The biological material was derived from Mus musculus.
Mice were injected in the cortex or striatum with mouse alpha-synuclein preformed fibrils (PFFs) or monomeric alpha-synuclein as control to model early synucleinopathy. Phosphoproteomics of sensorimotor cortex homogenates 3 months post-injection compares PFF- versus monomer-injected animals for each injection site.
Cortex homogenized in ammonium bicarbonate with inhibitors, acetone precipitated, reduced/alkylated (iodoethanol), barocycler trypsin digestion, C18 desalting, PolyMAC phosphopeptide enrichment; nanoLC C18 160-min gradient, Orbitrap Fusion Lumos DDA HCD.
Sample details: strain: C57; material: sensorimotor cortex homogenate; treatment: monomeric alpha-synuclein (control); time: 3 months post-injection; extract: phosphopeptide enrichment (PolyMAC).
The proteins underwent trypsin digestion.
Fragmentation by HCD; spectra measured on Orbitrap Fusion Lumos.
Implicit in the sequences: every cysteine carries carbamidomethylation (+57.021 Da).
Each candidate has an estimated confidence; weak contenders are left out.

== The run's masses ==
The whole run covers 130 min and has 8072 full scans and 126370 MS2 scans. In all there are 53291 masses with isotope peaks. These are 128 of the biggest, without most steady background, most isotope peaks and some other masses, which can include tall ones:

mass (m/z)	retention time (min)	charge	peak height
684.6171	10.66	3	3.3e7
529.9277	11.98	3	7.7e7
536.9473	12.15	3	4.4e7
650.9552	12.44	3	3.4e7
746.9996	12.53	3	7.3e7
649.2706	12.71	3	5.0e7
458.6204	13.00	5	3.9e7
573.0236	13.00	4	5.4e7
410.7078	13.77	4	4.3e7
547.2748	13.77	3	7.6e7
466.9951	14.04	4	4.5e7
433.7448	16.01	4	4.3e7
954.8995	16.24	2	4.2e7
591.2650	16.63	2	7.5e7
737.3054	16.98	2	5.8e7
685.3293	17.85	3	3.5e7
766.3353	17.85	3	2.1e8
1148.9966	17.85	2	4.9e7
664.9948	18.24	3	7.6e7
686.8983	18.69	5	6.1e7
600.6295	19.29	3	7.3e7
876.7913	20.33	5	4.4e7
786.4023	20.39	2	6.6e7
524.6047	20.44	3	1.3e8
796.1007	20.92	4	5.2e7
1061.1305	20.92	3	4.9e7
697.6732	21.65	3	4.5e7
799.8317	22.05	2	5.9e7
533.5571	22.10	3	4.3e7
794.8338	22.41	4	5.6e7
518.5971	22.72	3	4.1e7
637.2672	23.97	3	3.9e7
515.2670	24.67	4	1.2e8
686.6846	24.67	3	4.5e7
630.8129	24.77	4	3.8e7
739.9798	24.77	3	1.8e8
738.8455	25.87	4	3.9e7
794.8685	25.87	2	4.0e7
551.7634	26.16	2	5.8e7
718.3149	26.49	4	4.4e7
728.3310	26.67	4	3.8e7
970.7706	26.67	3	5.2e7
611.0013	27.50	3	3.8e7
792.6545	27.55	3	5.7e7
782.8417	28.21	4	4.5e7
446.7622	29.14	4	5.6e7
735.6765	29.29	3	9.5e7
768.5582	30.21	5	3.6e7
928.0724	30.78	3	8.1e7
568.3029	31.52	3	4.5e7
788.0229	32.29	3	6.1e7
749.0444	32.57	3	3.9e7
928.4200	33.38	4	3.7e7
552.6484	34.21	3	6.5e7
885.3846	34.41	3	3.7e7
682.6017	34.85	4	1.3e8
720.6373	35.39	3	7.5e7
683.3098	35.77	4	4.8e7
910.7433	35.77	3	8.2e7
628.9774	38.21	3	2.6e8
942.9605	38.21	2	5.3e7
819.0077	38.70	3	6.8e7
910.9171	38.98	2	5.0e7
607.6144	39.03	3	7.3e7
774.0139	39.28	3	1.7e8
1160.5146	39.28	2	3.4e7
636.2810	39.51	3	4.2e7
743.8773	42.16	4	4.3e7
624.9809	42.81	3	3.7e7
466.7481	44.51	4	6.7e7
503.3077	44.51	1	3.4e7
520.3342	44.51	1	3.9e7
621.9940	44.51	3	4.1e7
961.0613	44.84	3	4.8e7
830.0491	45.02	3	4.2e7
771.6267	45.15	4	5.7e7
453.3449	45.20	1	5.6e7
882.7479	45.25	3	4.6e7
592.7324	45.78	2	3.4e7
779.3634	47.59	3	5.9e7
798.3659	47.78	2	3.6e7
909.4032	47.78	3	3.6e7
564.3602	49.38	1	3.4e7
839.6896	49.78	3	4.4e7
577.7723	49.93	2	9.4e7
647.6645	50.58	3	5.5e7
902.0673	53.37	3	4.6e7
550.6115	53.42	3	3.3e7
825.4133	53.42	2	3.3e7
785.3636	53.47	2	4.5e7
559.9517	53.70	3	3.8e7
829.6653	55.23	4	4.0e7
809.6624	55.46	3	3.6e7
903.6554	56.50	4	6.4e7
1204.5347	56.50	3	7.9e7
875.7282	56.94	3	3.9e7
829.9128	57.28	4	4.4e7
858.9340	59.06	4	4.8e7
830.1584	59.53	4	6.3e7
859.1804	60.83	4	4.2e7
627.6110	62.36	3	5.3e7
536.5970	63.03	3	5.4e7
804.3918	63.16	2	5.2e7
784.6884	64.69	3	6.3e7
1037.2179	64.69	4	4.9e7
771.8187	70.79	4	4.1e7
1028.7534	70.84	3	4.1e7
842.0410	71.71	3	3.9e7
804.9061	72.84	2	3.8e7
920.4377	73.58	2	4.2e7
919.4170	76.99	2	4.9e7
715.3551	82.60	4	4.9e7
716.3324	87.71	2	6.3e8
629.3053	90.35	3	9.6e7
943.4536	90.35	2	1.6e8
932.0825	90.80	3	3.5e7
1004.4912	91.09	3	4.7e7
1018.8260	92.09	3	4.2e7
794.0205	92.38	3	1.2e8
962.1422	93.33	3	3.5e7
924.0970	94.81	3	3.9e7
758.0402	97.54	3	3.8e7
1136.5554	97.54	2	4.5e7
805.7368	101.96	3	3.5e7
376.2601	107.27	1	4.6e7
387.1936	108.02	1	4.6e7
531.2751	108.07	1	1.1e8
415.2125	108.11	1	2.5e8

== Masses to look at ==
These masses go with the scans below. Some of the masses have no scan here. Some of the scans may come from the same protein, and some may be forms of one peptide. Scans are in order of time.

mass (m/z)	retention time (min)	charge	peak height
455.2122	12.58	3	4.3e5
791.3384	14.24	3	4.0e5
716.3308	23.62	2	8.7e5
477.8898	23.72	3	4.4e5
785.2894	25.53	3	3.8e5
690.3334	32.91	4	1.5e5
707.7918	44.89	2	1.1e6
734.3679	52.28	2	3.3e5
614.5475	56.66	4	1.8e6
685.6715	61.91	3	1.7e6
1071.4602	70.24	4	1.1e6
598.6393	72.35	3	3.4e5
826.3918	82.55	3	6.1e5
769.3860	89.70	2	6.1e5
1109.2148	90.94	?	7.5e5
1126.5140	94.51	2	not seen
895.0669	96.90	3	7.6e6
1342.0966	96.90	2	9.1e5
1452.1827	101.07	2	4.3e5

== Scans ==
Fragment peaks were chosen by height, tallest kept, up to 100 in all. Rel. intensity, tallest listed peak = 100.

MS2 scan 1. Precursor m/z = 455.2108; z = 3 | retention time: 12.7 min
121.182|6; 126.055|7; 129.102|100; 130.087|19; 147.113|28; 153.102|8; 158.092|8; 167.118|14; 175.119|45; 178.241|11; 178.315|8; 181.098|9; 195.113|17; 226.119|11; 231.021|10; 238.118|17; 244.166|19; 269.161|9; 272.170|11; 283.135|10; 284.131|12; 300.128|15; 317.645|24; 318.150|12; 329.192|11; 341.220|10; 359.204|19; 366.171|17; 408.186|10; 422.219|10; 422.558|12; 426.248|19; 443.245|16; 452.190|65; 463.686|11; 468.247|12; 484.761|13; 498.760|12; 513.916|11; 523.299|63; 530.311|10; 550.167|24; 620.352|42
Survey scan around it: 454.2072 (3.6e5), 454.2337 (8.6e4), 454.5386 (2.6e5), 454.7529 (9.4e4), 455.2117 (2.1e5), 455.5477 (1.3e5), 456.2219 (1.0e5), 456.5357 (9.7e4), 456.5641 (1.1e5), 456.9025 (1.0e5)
Fragment annotation: 175.12 (y1+), 329.19 (y3+), 426.25 (y4+), 523.30 (y5+), 620.35 (y6+), 359.20 (y7++), 443.25 (y9++), 550.17 (b5+), 158.09 (y1-NH3+), 452.19 (b5-H3PO4+), 422.56 (precursor-H3PO4+++)
Sequence: HS[Phospho]SSAPPPPPPGR 55%; HSSS[Phospho]APPPPPPGR 25%; HSS[Phospho]SAPPPPPPGR 20%
Same sequence; the site is what is uncertain.

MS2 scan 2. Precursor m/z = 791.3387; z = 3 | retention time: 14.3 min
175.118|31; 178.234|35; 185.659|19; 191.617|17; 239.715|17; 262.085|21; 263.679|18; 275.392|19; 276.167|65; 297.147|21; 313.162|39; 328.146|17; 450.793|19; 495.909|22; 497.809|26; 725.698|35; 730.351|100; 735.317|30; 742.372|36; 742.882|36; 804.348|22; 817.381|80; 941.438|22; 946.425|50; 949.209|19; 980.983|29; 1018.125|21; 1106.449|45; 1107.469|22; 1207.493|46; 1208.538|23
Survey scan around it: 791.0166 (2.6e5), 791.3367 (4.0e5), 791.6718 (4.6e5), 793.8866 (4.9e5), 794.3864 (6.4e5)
Fragment annotation: 175.12 (y1+), 276.17 (y2+), 730.35 (y6+), 817.38 (y7+), 946.43 (y8+), 1106.45 (y9+), 1207.49 (y10+), 735.32 (b6+), 313.16 (b3-H3PO4+), 804.35 (b7-H2O+), 262.09 (internal-TC)
Sequence: RSS[Phospho]PINSQSQTCESPNQDTR 70%; RS[Phospho]SPINSQSQTCESPNQDTR 20%
Same sequence; the site is what is uncertain.

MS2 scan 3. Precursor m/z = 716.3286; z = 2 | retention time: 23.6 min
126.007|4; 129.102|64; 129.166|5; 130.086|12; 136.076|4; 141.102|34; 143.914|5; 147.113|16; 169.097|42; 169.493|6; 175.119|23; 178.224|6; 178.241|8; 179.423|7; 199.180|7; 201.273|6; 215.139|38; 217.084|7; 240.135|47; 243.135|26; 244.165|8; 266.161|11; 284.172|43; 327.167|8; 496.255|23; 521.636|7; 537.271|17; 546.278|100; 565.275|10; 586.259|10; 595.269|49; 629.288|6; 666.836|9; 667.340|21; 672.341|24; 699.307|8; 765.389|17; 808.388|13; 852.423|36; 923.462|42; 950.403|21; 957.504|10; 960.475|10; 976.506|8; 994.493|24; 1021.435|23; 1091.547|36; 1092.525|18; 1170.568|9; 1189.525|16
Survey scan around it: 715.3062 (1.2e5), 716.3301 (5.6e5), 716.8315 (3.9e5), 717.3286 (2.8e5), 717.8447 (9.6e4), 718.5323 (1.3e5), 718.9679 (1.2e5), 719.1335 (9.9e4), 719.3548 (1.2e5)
Fragment annotation: 147.11 (y1+), 284.17 (y2+), 496.26 (y4+), 950.40 (y8+), 1021.44 (y9+), 1189.53 (y11+), 595.27 (y11++), 243.14 (b2+), 129.10 (y1-H2O+), 130.09 (y1-NH3+), 266.16 (y2-H2O+), 565.28 (y5-H3PO4+), 765.39 (y7-H3PO4+), 852.42 (y8-H3PO4+), 923.46 (y9-H3PO4+), 994.49 (y10-H3PO4+), 1091.55 (y11-H3PO4+), 546.28 (y11-H3PO4++), 586.26 (y11-H2O++), 215.14 (a2+), 667.34 (precursor-H3PO4++), 141.10 (internal-PA-CO), 169.10 (internal-PA), 240.14 (internal-PAA), 327.17 (internal-PAAS)
Sequence: LEPAASSLS[Phospho]PDHK 95%; LEPAASS[Phospho]LSPDHK 5%
Same sequence; the site is what is uncertain.

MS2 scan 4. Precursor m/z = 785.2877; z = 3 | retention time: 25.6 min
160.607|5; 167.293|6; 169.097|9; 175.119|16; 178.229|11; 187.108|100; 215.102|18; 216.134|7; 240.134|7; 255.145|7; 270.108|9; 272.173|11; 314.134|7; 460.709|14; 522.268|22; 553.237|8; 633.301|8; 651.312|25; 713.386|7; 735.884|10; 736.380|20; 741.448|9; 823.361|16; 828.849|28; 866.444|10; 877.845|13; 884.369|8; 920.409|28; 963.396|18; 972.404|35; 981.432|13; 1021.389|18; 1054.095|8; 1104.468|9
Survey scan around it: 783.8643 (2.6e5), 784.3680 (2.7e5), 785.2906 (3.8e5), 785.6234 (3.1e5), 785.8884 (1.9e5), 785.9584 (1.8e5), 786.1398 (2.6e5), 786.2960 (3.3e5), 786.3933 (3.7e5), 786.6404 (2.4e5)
Fragment annotation: 175.12 (y1+), 272.17 (y2+), 522.27 (y4+), 651.31 (y5+), 823.36 (y7+), 920.41 (y8+), 460.71 (y8++), 215.10 (b2+), 255.15 (y2-NH3+), 633.30 (y5-H2O+), 1104.47 (y10-H3PO4+), 877.85 (y15-H3PO4++), 1021.39 (y18-H3PO4++), 187.11 (a2+), 270.11 (internal-PGD)
Sequence: DVGTEPRS[Phospho]DDDS[Phospho]PGDESYPR 80%; DVGT[Phospho]EPRSDDDS[Phospho]PGDESYPR 10%
Same sequence; the site is what is uncertain.

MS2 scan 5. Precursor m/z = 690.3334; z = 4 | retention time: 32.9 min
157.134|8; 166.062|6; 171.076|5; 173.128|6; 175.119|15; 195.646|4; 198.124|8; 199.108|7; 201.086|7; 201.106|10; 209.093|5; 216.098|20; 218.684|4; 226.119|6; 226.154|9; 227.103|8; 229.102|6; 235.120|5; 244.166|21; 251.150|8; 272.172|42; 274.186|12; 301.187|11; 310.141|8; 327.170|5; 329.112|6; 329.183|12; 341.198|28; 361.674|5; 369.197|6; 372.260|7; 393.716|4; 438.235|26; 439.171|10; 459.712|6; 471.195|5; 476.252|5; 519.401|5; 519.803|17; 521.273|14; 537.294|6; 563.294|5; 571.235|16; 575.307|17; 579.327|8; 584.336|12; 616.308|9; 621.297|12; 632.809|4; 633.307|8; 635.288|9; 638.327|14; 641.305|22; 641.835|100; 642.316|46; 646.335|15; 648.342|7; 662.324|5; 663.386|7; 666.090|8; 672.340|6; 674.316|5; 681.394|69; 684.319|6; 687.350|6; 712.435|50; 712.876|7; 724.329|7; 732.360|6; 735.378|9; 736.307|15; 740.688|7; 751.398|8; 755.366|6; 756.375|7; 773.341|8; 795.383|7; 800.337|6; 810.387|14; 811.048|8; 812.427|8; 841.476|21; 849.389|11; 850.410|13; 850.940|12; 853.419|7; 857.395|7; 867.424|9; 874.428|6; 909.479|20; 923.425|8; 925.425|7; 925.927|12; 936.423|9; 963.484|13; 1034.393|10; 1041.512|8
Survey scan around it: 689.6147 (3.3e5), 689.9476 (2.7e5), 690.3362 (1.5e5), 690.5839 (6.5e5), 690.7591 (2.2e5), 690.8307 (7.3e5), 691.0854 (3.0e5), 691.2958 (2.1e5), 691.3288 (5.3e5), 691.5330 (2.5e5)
Fragment annotation: 244.17 (y2+), 372.26 (y3+), 584.34 (y5+), 681.39 (y6+), 341.20 (y6++), 812.43 (y7+), 909.48 (y8+), 712.88 (y12++), 963.48 (y17++), 216.10 (b3+), 329.18 (b4+), 579.33 (b6+), 736.31 (b14++), 800.34 (b15++), 925.43 (b17++), 226.15 (y2-H2O+), 663.39 (y6-H2O+), 1041.51 (y19-H3PO4++), 648.34 (b7-H2O+), 735.38 (b8-H3PO4+), 301.19 (a4+), 310.14 (internal-PPD), 438.24 (internal-PPDK), 925.93 (b17++ isotope)
Sequence: SGAILHSS[Phospho]PESTSHQLHPMPPDKPK 70%; SGAILHS[Phospho]SPESTSHQLHPMPPDKPK 20%
Same sequence; the site is what is uncertain.

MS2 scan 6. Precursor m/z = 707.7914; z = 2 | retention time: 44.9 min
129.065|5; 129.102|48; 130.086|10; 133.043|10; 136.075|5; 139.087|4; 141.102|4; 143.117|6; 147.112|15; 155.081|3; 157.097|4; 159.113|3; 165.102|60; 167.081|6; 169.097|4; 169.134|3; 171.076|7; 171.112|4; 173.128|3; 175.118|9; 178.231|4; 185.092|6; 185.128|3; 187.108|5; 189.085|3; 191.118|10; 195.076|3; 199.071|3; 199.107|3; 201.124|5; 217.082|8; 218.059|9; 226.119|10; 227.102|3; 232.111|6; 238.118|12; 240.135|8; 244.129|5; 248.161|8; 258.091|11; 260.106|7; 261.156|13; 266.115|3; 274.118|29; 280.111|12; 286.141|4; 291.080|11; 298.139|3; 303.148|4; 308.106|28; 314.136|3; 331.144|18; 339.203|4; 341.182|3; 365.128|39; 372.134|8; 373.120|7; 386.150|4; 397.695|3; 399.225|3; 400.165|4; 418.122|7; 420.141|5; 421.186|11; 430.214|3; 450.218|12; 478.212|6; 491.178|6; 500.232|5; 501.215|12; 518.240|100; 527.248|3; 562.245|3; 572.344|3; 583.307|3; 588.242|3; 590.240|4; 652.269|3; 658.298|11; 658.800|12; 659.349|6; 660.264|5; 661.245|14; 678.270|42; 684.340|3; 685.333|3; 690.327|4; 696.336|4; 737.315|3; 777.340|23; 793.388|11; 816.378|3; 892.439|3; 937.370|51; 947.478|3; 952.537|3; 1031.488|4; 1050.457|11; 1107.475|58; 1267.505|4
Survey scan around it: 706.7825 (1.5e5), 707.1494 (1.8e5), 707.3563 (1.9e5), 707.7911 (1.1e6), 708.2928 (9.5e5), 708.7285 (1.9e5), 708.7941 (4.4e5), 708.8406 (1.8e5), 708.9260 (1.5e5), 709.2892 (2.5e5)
Fragment annotation: 147.11 (y1+), 261.16 (y2+), 421.19 (y3+), 518.24 (y4+), 678.27 (y5+), 777.34 (y6+), 937.37 (y7+), 1050.46 (y8+), 1107.48 (y9+), 1267.51 (y10+), 308.11 (b2+), 365.13 (b3+), 478.21 (b4+), 737.32 (b6+), 129.10 (y1-H2O+), 130.09 (y1-NH3+), 244.13 (y2-NH3+), 500.23 (y4-H2O+), 501.22 (y4-NH3+), 661.25 (y5-NH3+), 280.11 (a2+), 450.22 (a4+), 143.12 (internal-GL-CO), 171.11 (internal-GL), 218.06 (internal-CG), 232.11 (internal-CV-CO), 258.09 (internal-CP), 260.11 (internal-CV), 331.14 (internal-CGL), 372.13 (internal-PCN), 418.12 (internal-CPC), 430.21 (internal-GLCV), 491.18 (internal-CGLC), 133.04 (imm(C(cam)))
Sequence: FCGLCVCPCNK 99%

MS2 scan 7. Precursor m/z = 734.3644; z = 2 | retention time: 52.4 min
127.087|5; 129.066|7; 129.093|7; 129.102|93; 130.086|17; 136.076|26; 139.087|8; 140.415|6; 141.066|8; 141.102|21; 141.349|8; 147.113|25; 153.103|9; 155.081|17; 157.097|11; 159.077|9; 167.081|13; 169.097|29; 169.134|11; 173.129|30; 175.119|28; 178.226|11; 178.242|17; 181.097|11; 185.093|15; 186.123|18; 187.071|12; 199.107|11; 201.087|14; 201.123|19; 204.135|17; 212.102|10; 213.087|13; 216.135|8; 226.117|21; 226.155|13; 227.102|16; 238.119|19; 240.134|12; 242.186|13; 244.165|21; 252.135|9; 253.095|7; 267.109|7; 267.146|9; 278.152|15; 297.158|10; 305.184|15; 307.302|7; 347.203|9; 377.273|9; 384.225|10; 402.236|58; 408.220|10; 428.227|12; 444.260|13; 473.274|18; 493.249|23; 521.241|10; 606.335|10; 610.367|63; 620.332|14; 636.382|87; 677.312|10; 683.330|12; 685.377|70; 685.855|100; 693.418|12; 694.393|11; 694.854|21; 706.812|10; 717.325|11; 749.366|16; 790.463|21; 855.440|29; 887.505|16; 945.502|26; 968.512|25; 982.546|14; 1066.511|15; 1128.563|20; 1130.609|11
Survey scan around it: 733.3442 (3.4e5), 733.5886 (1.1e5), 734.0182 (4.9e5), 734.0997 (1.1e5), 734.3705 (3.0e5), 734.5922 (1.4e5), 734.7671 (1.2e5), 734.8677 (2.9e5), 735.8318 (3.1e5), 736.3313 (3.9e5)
Fragment annotation: 147.11 (y1+), 204.14 (y2+), 305.18 (y3+), 402.24 (y4+), 473.27 (y5+), 620.33 (y6+), 945.50 (y9+), 242.19 (b2+), 1066.51 (b9+), 129.10 (y1-H2O+), 130.09 (y1-NH3+), 186.12 (y2-H2O+), 384.23 (y4-H2O+), 1128.56 (y11-H3PO4+), 968.51 (b9-H3PO4+), 685.38 (precursor-H3PO4++)
Sequence: KLS[Phospho]NPDIFAPTGK 99%

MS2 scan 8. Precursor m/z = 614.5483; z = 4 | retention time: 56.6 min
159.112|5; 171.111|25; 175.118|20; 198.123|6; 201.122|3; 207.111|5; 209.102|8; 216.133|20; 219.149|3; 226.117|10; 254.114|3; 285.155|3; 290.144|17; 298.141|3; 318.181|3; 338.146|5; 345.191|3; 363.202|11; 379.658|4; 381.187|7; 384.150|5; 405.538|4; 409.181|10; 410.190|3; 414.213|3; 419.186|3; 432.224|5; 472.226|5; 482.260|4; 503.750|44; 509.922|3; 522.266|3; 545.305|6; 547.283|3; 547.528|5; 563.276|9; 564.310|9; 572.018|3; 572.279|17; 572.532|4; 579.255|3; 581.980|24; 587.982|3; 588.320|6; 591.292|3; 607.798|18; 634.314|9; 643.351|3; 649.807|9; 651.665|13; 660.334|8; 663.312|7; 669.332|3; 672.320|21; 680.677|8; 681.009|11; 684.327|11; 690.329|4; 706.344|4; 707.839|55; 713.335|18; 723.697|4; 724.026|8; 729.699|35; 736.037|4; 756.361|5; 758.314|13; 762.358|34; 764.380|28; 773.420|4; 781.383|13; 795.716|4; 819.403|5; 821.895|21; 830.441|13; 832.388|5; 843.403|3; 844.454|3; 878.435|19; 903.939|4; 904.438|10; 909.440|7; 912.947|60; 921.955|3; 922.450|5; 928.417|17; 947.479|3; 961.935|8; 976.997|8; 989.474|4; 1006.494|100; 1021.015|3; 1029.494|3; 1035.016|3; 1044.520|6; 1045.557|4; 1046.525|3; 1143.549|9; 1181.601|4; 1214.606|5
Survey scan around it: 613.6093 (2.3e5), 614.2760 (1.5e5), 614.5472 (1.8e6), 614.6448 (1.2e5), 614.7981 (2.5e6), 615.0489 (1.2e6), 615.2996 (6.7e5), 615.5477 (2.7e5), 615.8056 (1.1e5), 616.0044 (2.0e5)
Fragment annotation: 175.12 (y1+), 290.14 (y2+), 419.19 (y3+), 547.28 (y4+), 634.31 (y5+), 781.38 (y6+), 909.44 (y7+), 1006.49 (y8+), 503.75 (y8++), 1143.55 (y9+), 572.28 (y9++), 607.80 (y10++), 405.54 (y10+++), 672.32 (y11++), 707.84 (y12++), 472.23 (y12+++), 764.38 (y13++), 509.92 (y13+++), 821.90 (y14++), 878.44 (y15++), 961.94 (y16++), 684.33 (y17+++), 713.34 (y18+++), 762.36 (y19+++), 572.02 (y19++++), 171.11 (b2+), 318.18 (b3+), 928.42 (b8+), 989.47 (y8-NH3+), 563.28 (y9-H2O++), 663.31 (y11-H2O++), 912.95 (y16-H3PO4++), 977.00 (y17-H3PO4++), 830.44 (b8-H3PO4+), 198.12 (internal-PQ-CO), 209.10 (internal-AH), 216.13 (internal-SK), 226.12 (internal-PQ), 338.15 (internal-EAH), 345.19 (internal-FSK-H2O), 363.20 (internal-FSK), 409.18 (internal-KS[Phospho]L)
Sequence: AVFSKS[Phospho]LDIAEAHPQFSKEDR 95%

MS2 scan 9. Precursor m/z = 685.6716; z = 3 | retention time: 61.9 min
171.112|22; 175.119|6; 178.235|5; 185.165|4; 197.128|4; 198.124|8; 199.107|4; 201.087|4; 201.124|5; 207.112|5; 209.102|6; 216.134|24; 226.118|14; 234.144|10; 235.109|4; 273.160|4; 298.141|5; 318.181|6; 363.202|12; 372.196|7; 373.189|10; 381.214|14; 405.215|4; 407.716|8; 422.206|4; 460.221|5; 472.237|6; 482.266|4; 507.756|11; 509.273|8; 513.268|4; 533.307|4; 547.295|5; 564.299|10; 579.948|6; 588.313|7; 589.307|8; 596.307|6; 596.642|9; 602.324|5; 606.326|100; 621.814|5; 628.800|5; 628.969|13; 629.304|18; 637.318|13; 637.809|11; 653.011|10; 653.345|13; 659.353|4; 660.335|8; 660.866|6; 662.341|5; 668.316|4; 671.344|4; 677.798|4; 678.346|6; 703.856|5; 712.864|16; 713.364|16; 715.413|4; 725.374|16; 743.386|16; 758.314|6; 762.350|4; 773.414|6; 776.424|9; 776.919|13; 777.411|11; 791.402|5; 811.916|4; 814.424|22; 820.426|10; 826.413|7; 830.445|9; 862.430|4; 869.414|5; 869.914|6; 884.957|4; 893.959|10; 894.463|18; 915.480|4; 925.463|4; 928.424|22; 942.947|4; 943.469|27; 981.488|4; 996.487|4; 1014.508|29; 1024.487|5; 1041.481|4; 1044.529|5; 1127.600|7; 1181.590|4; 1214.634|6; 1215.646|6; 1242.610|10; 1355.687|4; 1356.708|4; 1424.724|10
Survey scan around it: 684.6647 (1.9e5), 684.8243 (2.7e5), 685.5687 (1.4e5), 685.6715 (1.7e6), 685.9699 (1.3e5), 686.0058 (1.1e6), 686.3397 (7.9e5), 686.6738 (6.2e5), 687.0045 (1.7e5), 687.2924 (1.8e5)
Compared with scan 8, the neutral mass is about 400.17 Da lighter. Recurring here: scan 8's b2+, b3+ and b8+. Shifted by that mass: scan 8's y5+ to 234.14 (y2+ here), y6+ to 381.21 (y3+ here), y7+ to 509.27 (y4+ here), y8+ to 606.33 (y5+ here), y9+ to 743.39 (y6+ here).
Fragment annotation: 234.14 (y2+), 381.21 (y3+), 509.27 (y4+), 606.33 (y5+), 743.39 (y6+), 372.20 (y6++), 814.42 (y7+), 407.72 (y7++), 943.47 (y8+), 472.24 (y8++), 1014.51 (y9+), 507.76 (y9++), 1127.60 (y10+), 564.30 (y10++), 1242.61 (y11+), 621.81 (y11++), 1355.69 (y12+), 678.35 (y12++), 869.41 (y15++), 579.95 (y15+++), 942.95 (y16++), 628.97 (y16+++), 171.11 (b2+), 318.18 (b3+), 405.22 (b4+), 533.31 (b5+), 928.42 (b8+), 216.13 (y2-H2O+), 363.20 (y3-H2O+), 588.31 (y5-H2O+), 589.31 (y5-NH3+), 725.37 (y6-H2O+), 925.46 (y8-H2O+), 996.49 (y9-H2O+), 1424.72 (y13-H3PO4+), 712.86 (y13-H3PO4++), 776.92 (y14-H3PO4++), 820.43 (y15-H3PO4++), 893.96 (y16-H3PO4++), 602.32 (b6-H3PO4+), 715.41 (b7-H3PO4+), 830.45 (b8-H3PO4+), 1024.49 (b9-NH3+), 1214.63 (b12-H3PO4+), 862.43 (b16-H3PO4++), 653.01 (precursor-H3PO4+++), 198.12 (internal-PQ-CO), 201.09 (internal-AE), 207.11 (internal-FS-CO), 209.10 (internal-AH), 226.12 (internal-PQ), 235.11 (internal-FS), 373.19 (internal-PQF), 460.22 (internal-PQFS), 629.30 (y16+++ isotope), 653.35 (precursor-H3PO4+++ isotope), 713.36 (y13-H3PO4++ isotope), 869.91 (y15++ isotope), 894.46 (y16-H3PO4++ isotope), 1215.65 (b12-H3PO4+ isotope)
Sequence: AVFSKS[Phospho]LDIAEAHPQFSK 99%

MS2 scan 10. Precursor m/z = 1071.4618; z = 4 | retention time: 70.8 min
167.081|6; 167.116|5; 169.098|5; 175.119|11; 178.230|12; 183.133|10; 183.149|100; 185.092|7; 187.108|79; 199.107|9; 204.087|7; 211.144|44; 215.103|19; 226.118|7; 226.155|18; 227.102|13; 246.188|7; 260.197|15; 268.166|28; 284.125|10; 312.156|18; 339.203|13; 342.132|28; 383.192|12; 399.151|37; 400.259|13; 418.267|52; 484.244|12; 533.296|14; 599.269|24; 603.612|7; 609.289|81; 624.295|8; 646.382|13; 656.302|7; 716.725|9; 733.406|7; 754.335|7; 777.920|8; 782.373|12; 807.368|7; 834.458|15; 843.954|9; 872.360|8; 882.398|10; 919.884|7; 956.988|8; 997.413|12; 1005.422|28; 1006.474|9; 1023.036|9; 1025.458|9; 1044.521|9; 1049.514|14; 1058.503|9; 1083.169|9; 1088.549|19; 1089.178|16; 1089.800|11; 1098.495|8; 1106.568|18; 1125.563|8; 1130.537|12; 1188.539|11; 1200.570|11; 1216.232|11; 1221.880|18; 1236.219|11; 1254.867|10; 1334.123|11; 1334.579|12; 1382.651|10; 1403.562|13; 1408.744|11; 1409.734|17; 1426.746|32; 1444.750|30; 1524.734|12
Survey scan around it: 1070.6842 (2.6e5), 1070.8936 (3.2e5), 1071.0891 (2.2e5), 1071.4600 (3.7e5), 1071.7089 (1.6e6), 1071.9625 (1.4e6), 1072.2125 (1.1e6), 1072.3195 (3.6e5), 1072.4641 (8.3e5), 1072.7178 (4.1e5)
Fragment annotation: 260.20 (y2+), 418.27 (y4+), 533.30 (y5+), 646.38 (y6+), 733.41 (y7+), 834.46 (y8+), 1524.73 (y14+), 1188.54 (y21++), 215.10 (b2+), 312.16 (b3+), 400.26 (y4-H2O+), 1426.75 (y14-H3PO4+), 956.99 (y18-H3PO4++), 1098.50 (y20-NH3++), 187.11 (a2+), 268.17 (internal-PLG), 284.13 (internal-GPE), 339.20 (internal-PLQ), 342.13 (internal-PED), 399.15 (internal-GPED), 484.24 (internal-PKEE), 599.27 (internal-PKEED), 609.29 (internal-PLGPED)
Sequence: DVPLGPEDPKEEDGS[Phospho]FDYSDEDNKPLQGS[Phospho]QTSLDGTIK 40%; DVPLGPEDPKEEDGS[Phospho]FDYS[Phospho]DEDNKPLQGSQTSLDGTIK 15%; DVPLGPEDPKEEDGS[Phospho]FDY[Phospho]SDEDNKPLQGSQTSLDGTIK 15%; DVPLGPEDPKEEDGSFDYS[Phospho]DEDNKPLQGS[Phospho]QTSLDGTIK 10%; something else 20%
Same sequence; the site is what is uncertain.

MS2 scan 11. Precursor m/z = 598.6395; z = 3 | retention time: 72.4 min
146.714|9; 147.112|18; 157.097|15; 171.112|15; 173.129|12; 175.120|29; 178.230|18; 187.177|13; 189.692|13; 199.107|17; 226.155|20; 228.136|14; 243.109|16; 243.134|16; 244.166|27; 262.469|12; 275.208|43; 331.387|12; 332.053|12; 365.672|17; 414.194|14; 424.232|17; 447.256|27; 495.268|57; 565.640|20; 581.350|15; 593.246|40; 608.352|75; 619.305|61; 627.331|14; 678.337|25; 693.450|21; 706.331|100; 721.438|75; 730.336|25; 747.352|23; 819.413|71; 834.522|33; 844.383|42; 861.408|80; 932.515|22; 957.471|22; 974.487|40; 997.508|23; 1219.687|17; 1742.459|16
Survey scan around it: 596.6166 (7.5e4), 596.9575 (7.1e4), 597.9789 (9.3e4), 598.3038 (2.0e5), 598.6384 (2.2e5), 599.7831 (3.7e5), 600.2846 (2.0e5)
Fragment annotation: nothing assigned
Sequence: not identified

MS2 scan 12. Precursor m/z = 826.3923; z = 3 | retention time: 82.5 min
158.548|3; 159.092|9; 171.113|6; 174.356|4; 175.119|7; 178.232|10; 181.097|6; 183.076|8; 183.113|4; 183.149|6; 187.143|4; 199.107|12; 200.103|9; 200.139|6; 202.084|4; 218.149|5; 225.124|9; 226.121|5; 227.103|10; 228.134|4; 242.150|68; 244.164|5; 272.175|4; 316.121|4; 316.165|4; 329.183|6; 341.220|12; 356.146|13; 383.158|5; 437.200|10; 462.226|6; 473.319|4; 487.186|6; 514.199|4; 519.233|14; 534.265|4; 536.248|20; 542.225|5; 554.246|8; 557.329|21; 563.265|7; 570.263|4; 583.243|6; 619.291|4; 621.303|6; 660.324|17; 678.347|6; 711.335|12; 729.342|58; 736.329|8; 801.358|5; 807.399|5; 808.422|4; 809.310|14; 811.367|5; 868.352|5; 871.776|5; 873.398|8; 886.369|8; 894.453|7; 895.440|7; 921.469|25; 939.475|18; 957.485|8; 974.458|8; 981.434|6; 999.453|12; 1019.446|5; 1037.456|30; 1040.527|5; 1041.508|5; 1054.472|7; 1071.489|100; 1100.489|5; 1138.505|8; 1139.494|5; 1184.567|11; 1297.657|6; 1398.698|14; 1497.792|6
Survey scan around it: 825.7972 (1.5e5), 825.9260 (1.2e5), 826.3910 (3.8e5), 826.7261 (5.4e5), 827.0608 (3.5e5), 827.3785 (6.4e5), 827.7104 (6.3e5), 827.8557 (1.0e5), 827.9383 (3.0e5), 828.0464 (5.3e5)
Fragment annotation: 218.15 (y2+), 557.33 (y5+), 811.37 (y7+), 1037.46 (y9+), 519.23 (y9++), 1138.51 (y10+), 242.15 (b2+), 341.22 (b3+), 894.45 (b8+), 200.14 (y2-H2O+), 939.48 (y9-H3PO4+), 1019.45 (y9-H2O+), 1040.53 (y10-H3PO4+), 225.12 (b2-NH3+), 329.18 (internal-NLT), 356.15 (internal-PEE), 487.19 (internal-PEEM), 554.25 (internal-PTPEE)
Sequence: LQVPTPEEMSNLTPESS[Phospho]PELAK 60%; LQVPTPEEMSNLTPES[Phospho]SPELAK 25%
Same sequence; the site is what is uncertain.

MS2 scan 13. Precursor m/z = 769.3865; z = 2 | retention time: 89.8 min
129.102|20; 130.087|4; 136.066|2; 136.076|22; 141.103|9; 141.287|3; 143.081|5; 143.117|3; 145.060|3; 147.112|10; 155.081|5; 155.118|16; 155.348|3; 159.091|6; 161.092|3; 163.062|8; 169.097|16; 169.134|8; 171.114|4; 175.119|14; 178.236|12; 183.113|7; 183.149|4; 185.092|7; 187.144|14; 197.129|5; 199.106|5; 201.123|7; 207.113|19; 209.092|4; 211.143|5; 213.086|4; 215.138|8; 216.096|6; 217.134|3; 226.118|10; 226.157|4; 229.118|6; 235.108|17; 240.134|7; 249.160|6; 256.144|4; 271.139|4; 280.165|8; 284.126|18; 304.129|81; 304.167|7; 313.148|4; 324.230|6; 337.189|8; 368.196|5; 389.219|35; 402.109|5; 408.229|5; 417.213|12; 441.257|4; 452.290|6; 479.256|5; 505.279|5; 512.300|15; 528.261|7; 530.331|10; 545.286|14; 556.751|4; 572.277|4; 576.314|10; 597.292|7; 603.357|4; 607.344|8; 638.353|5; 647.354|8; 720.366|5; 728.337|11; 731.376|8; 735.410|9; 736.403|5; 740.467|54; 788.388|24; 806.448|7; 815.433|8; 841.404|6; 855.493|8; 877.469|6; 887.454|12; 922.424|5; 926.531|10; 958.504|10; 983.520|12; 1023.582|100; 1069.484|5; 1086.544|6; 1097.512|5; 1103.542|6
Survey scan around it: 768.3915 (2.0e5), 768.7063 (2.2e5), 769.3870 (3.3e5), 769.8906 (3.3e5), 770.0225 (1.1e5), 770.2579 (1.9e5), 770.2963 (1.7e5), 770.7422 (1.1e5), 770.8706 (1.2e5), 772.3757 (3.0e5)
Fragment annotation: 147.11 (y1+), 530.33 (y5+), 740.47 (y7+), 855.49 (y8+), 926.53 (y9+), 1023.58 (y10+), 512.30 (y10++), 235.11 (b2+), 402.11 (b3+), 129.10 (y1-H2O+), 130.09 (y1-NH3+), 201.12 (y2-NH3+), 603.36 (y12-H3PO4++), 304.13 (b3-H3PO4+), 417.21 (b4-H3PO4+), 207.11 (a2+), 271.14 (internal-QAA), 284.13 (internal-PAD), 324.23 (internal-PIL), 452.29 (internal-PILQ), 607.34 (internal-PADPIL)
Sequence: SFS[Phospho]LPADPILQAAK 95%

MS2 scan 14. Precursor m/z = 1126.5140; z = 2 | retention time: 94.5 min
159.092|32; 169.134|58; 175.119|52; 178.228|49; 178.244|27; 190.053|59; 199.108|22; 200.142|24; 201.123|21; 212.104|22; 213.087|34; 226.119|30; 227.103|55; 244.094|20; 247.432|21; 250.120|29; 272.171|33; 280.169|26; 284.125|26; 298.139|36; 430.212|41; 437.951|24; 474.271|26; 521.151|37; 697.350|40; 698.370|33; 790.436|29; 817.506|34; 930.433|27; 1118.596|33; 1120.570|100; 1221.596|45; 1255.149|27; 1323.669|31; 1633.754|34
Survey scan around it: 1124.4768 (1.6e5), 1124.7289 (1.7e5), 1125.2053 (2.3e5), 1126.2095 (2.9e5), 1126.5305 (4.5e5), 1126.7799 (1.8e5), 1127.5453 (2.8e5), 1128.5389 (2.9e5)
Fragment annotation: nothing assigned
Sequence: no peptide assigned

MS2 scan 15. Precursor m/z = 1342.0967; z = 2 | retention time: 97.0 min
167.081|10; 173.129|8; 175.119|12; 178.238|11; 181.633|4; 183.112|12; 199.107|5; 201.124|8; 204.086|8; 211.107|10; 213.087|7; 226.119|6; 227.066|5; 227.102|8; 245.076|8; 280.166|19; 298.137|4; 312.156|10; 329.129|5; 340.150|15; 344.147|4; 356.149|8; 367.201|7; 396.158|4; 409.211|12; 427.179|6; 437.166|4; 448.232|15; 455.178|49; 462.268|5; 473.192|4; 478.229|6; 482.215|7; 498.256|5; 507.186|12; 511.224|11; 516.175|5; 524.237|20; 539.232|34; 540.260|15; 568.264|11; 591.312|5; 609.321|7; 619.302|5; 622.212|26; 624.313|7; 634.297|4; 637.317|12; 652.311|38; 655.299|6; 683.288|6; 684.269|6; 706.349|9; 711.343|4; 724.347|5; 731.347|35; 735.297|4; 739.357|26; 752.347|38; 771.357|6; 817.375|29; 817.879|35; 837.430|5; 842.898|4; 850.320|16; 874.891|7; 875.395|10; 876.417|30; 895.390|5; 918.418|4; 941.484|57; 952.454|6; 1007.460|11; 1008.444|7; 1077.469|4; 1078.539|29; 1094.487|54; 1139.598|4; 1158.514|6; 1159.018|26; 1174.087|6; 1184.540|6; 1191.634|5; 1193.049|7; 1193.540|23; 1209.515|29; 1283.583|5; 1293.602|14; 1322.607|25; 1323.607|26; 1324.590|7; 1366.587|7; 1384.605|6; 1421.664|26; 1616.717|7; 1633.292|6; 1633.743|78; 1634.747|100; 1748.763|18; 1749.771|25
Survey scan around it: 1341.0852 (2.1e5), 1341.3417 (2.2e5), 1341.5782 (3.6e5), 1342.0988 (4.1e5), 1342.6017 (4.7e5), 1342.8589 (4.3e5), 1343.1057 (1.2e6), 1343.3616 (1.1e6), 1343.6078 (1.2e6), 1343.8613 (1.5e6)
Fragment annotation: 175.12 (y1+), 482.22 (y3+), 539.23 (y4+), 739.36 (y6+), 876.42 (y7+), 1007.46 (y8+), 1094.49 (y9+), 1209.52 (y10+), 1322.61 (y11+), 1421.66 (y12+), 711.34 (y12++), 1633.74 (y14+), 817.38 (y14++), 1748.76 (y15+), 874.89 (y15++), 201.12 (b2+), 1077.47 (y9-NH3+), 1616.72 (y14-NH3+), 1193.05 (y21-H3PO4++), 183.11 (b2-H2O+), 280.17 (b3-H2O+), 367.20 (b4-H3PO4+), 609.32 (b6-H3PO4+), 724.35 (b7-H3PO4+), 837.43 (b8-H3PO4+), 952.45 (b9-H3PO4+), 173.13 (a2+), 312.16 (internal-PDV), 344.15 (internal-DID), 427.18 (internal-DPDV), 507.19 (internal-PS[Phospho]LE), 622.21 (internal-PS[Phospho]LED), 735.30 (internal-PS[Phospho]LEDI), 817.88 (y14++ isotope), 875.40 (y15++ isotope), 1323.61 (y11+ isotope), 1634.75 (y14+ isotope), 1749.77 (y15+ isotope)
Sequence: SLPS[Phospho]LEDIDPDVLDSMHSLGCFR 85%; S[Phospho]LPSLEDIDPDVLDSMHSLGCFR 15%
Same sequence; the site is what is uncertain.

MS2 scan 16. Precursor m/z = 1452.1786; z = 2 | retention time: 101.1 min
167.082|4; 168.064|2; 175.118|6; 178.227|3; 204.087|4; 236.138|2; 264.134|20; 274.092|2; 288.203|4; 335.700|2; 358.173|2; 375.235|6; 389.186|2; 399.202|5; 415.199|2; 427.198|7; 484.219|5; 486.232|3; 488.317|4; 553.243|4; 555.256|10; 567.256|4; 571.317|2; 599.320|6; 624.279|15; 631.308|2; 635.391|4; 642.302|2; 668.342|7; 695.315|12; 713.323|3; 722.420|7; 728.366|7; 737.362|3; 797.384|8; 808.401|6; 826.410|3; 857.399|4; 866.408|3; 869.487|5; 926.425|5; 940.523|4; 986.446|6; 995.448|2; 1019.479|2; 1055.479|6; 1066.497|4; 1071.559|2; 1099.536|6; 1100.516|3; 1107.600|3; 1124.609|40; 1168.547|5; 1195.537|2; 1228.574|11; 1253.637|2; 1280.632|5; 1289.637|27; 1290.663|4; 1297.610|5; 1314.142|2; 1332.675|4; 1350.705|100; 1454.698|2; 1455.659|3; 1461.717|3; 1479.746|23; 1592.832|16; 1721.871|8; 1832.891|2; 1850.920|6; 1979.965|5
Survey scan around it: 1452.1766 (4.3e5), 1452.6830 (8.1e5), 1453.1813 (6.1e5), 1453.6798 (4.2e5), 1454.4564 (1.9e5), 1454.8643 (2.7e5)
Fragment annotation: 175.12 (y1+), 288.20 (y2+), 375.24 (y3+), 488.32 (y4+), 635.39 (y5+), 722.42 (y6+), 869.49 (y7+), 940.52 (y8+), 1124.61 (y10+), 1350.71 (y12+), 1479.75 (y13+), 1592.83 (y14+), 1721.87 (y15+), 1850.92 (y16+), 1979.97 (y17+), 1289.64 (y23++), 1832.89 (y16-H2O+), 1280.63 (y23-H2O++), 713.32 (b8-H3PO4+), 826.41 (b9-H3PO4+), 1455.66 (b14-H3PO4+), 358.17 (internal-PPY), 415.20 (internal-PPYG), 486.23 (internal-PPYGA), 599.32 (internal-PPYGAL), 631.31 (internal-PYGALE)
Sequence: ASS[Phospho]PPYGALEEELEPEPSAFSFLSLR 80%; AS[Phospho]SPPYGALEEELEPEPSAFSFLSLR 15%
Same sequence; the site is what is uncertain.

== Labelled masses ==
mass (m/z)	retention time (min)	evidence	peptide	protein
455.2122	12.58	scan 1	HS[Phospho]SSAPPPPPPGR (site uncertain)	Wipf2
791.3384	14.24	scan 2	RSS[Phospho]PINSQSQTCESPNQDTR (site uncertain)	Unc80
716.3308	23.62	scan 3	LEPAASSLS[Phospho]PDHK (site uncertain)	Pakap
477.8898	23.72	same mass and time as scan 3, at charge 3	LEPAASSLS[Phospho]PDHK (site uncertain)	Pakap
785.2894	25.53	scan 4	DVGTEPRS[Phospho]DDDS[Phospho]PGDESYPR (site uncertain)	Lyst
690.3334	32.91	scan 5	SGAILHSS[Phospho]PESTSHQLHPMPPDKPK (site uncertain)	Lzts1
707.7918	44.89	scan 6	FCGLCVCPCNK	Snap25
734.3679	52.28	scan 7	KLS[Phospho]NPDIFAPTGK	Mast2
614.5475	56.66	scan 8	AVFSKS[Phospho]LDIAEAHPQFSKEDR	Brsk2
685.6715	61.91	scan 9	AVFSKS[Phospho]LDIAEAHPQFSK	Brsk2
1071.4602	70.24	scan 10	DVPLGPEDPKEEDGS[Phospho]FDYSDEDNKPLQGS[Phospho]QTSLDGTIK (only a guess)	Nfasc, if the peptide is right
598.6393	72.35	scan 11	unlabelled	-
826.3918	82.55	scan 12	LQVPTPEEMSNLTPESS[Phospho]PELAK (site uncertain)	Brsk2
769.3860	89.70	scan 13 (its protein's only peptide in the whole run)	SFS[Phospho]LPADPILQAAK	Ppp1r3g (rests on one peptide)
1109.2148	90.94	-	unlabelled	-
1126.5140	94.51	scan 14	unlabelled	-
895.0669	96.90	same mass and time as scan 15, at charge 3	SLPS[Phospho]LEDIDPDVLDSMHSLGCFR (site uncertain)	Brsk2
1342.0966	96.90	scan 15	SLPS[Phospho]LEDIDPDVLDSMHSLGCFR (site uncertain)	Brsk2
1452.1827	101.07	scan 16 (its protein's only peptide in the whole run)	ASS[Phospho]PPYGALEEELEPEPSAFSFLSLR (site uncertain)	Spata2l (rests on one peptide)

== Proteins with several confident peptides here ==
- Scans 8, 9, 12 and 15: 4 peptides of BR serine/threonine kinase 2 (Brsk2, G3UWV4). These scans cover residues 292-314, 412-432 and 520-541 of its 697 residues.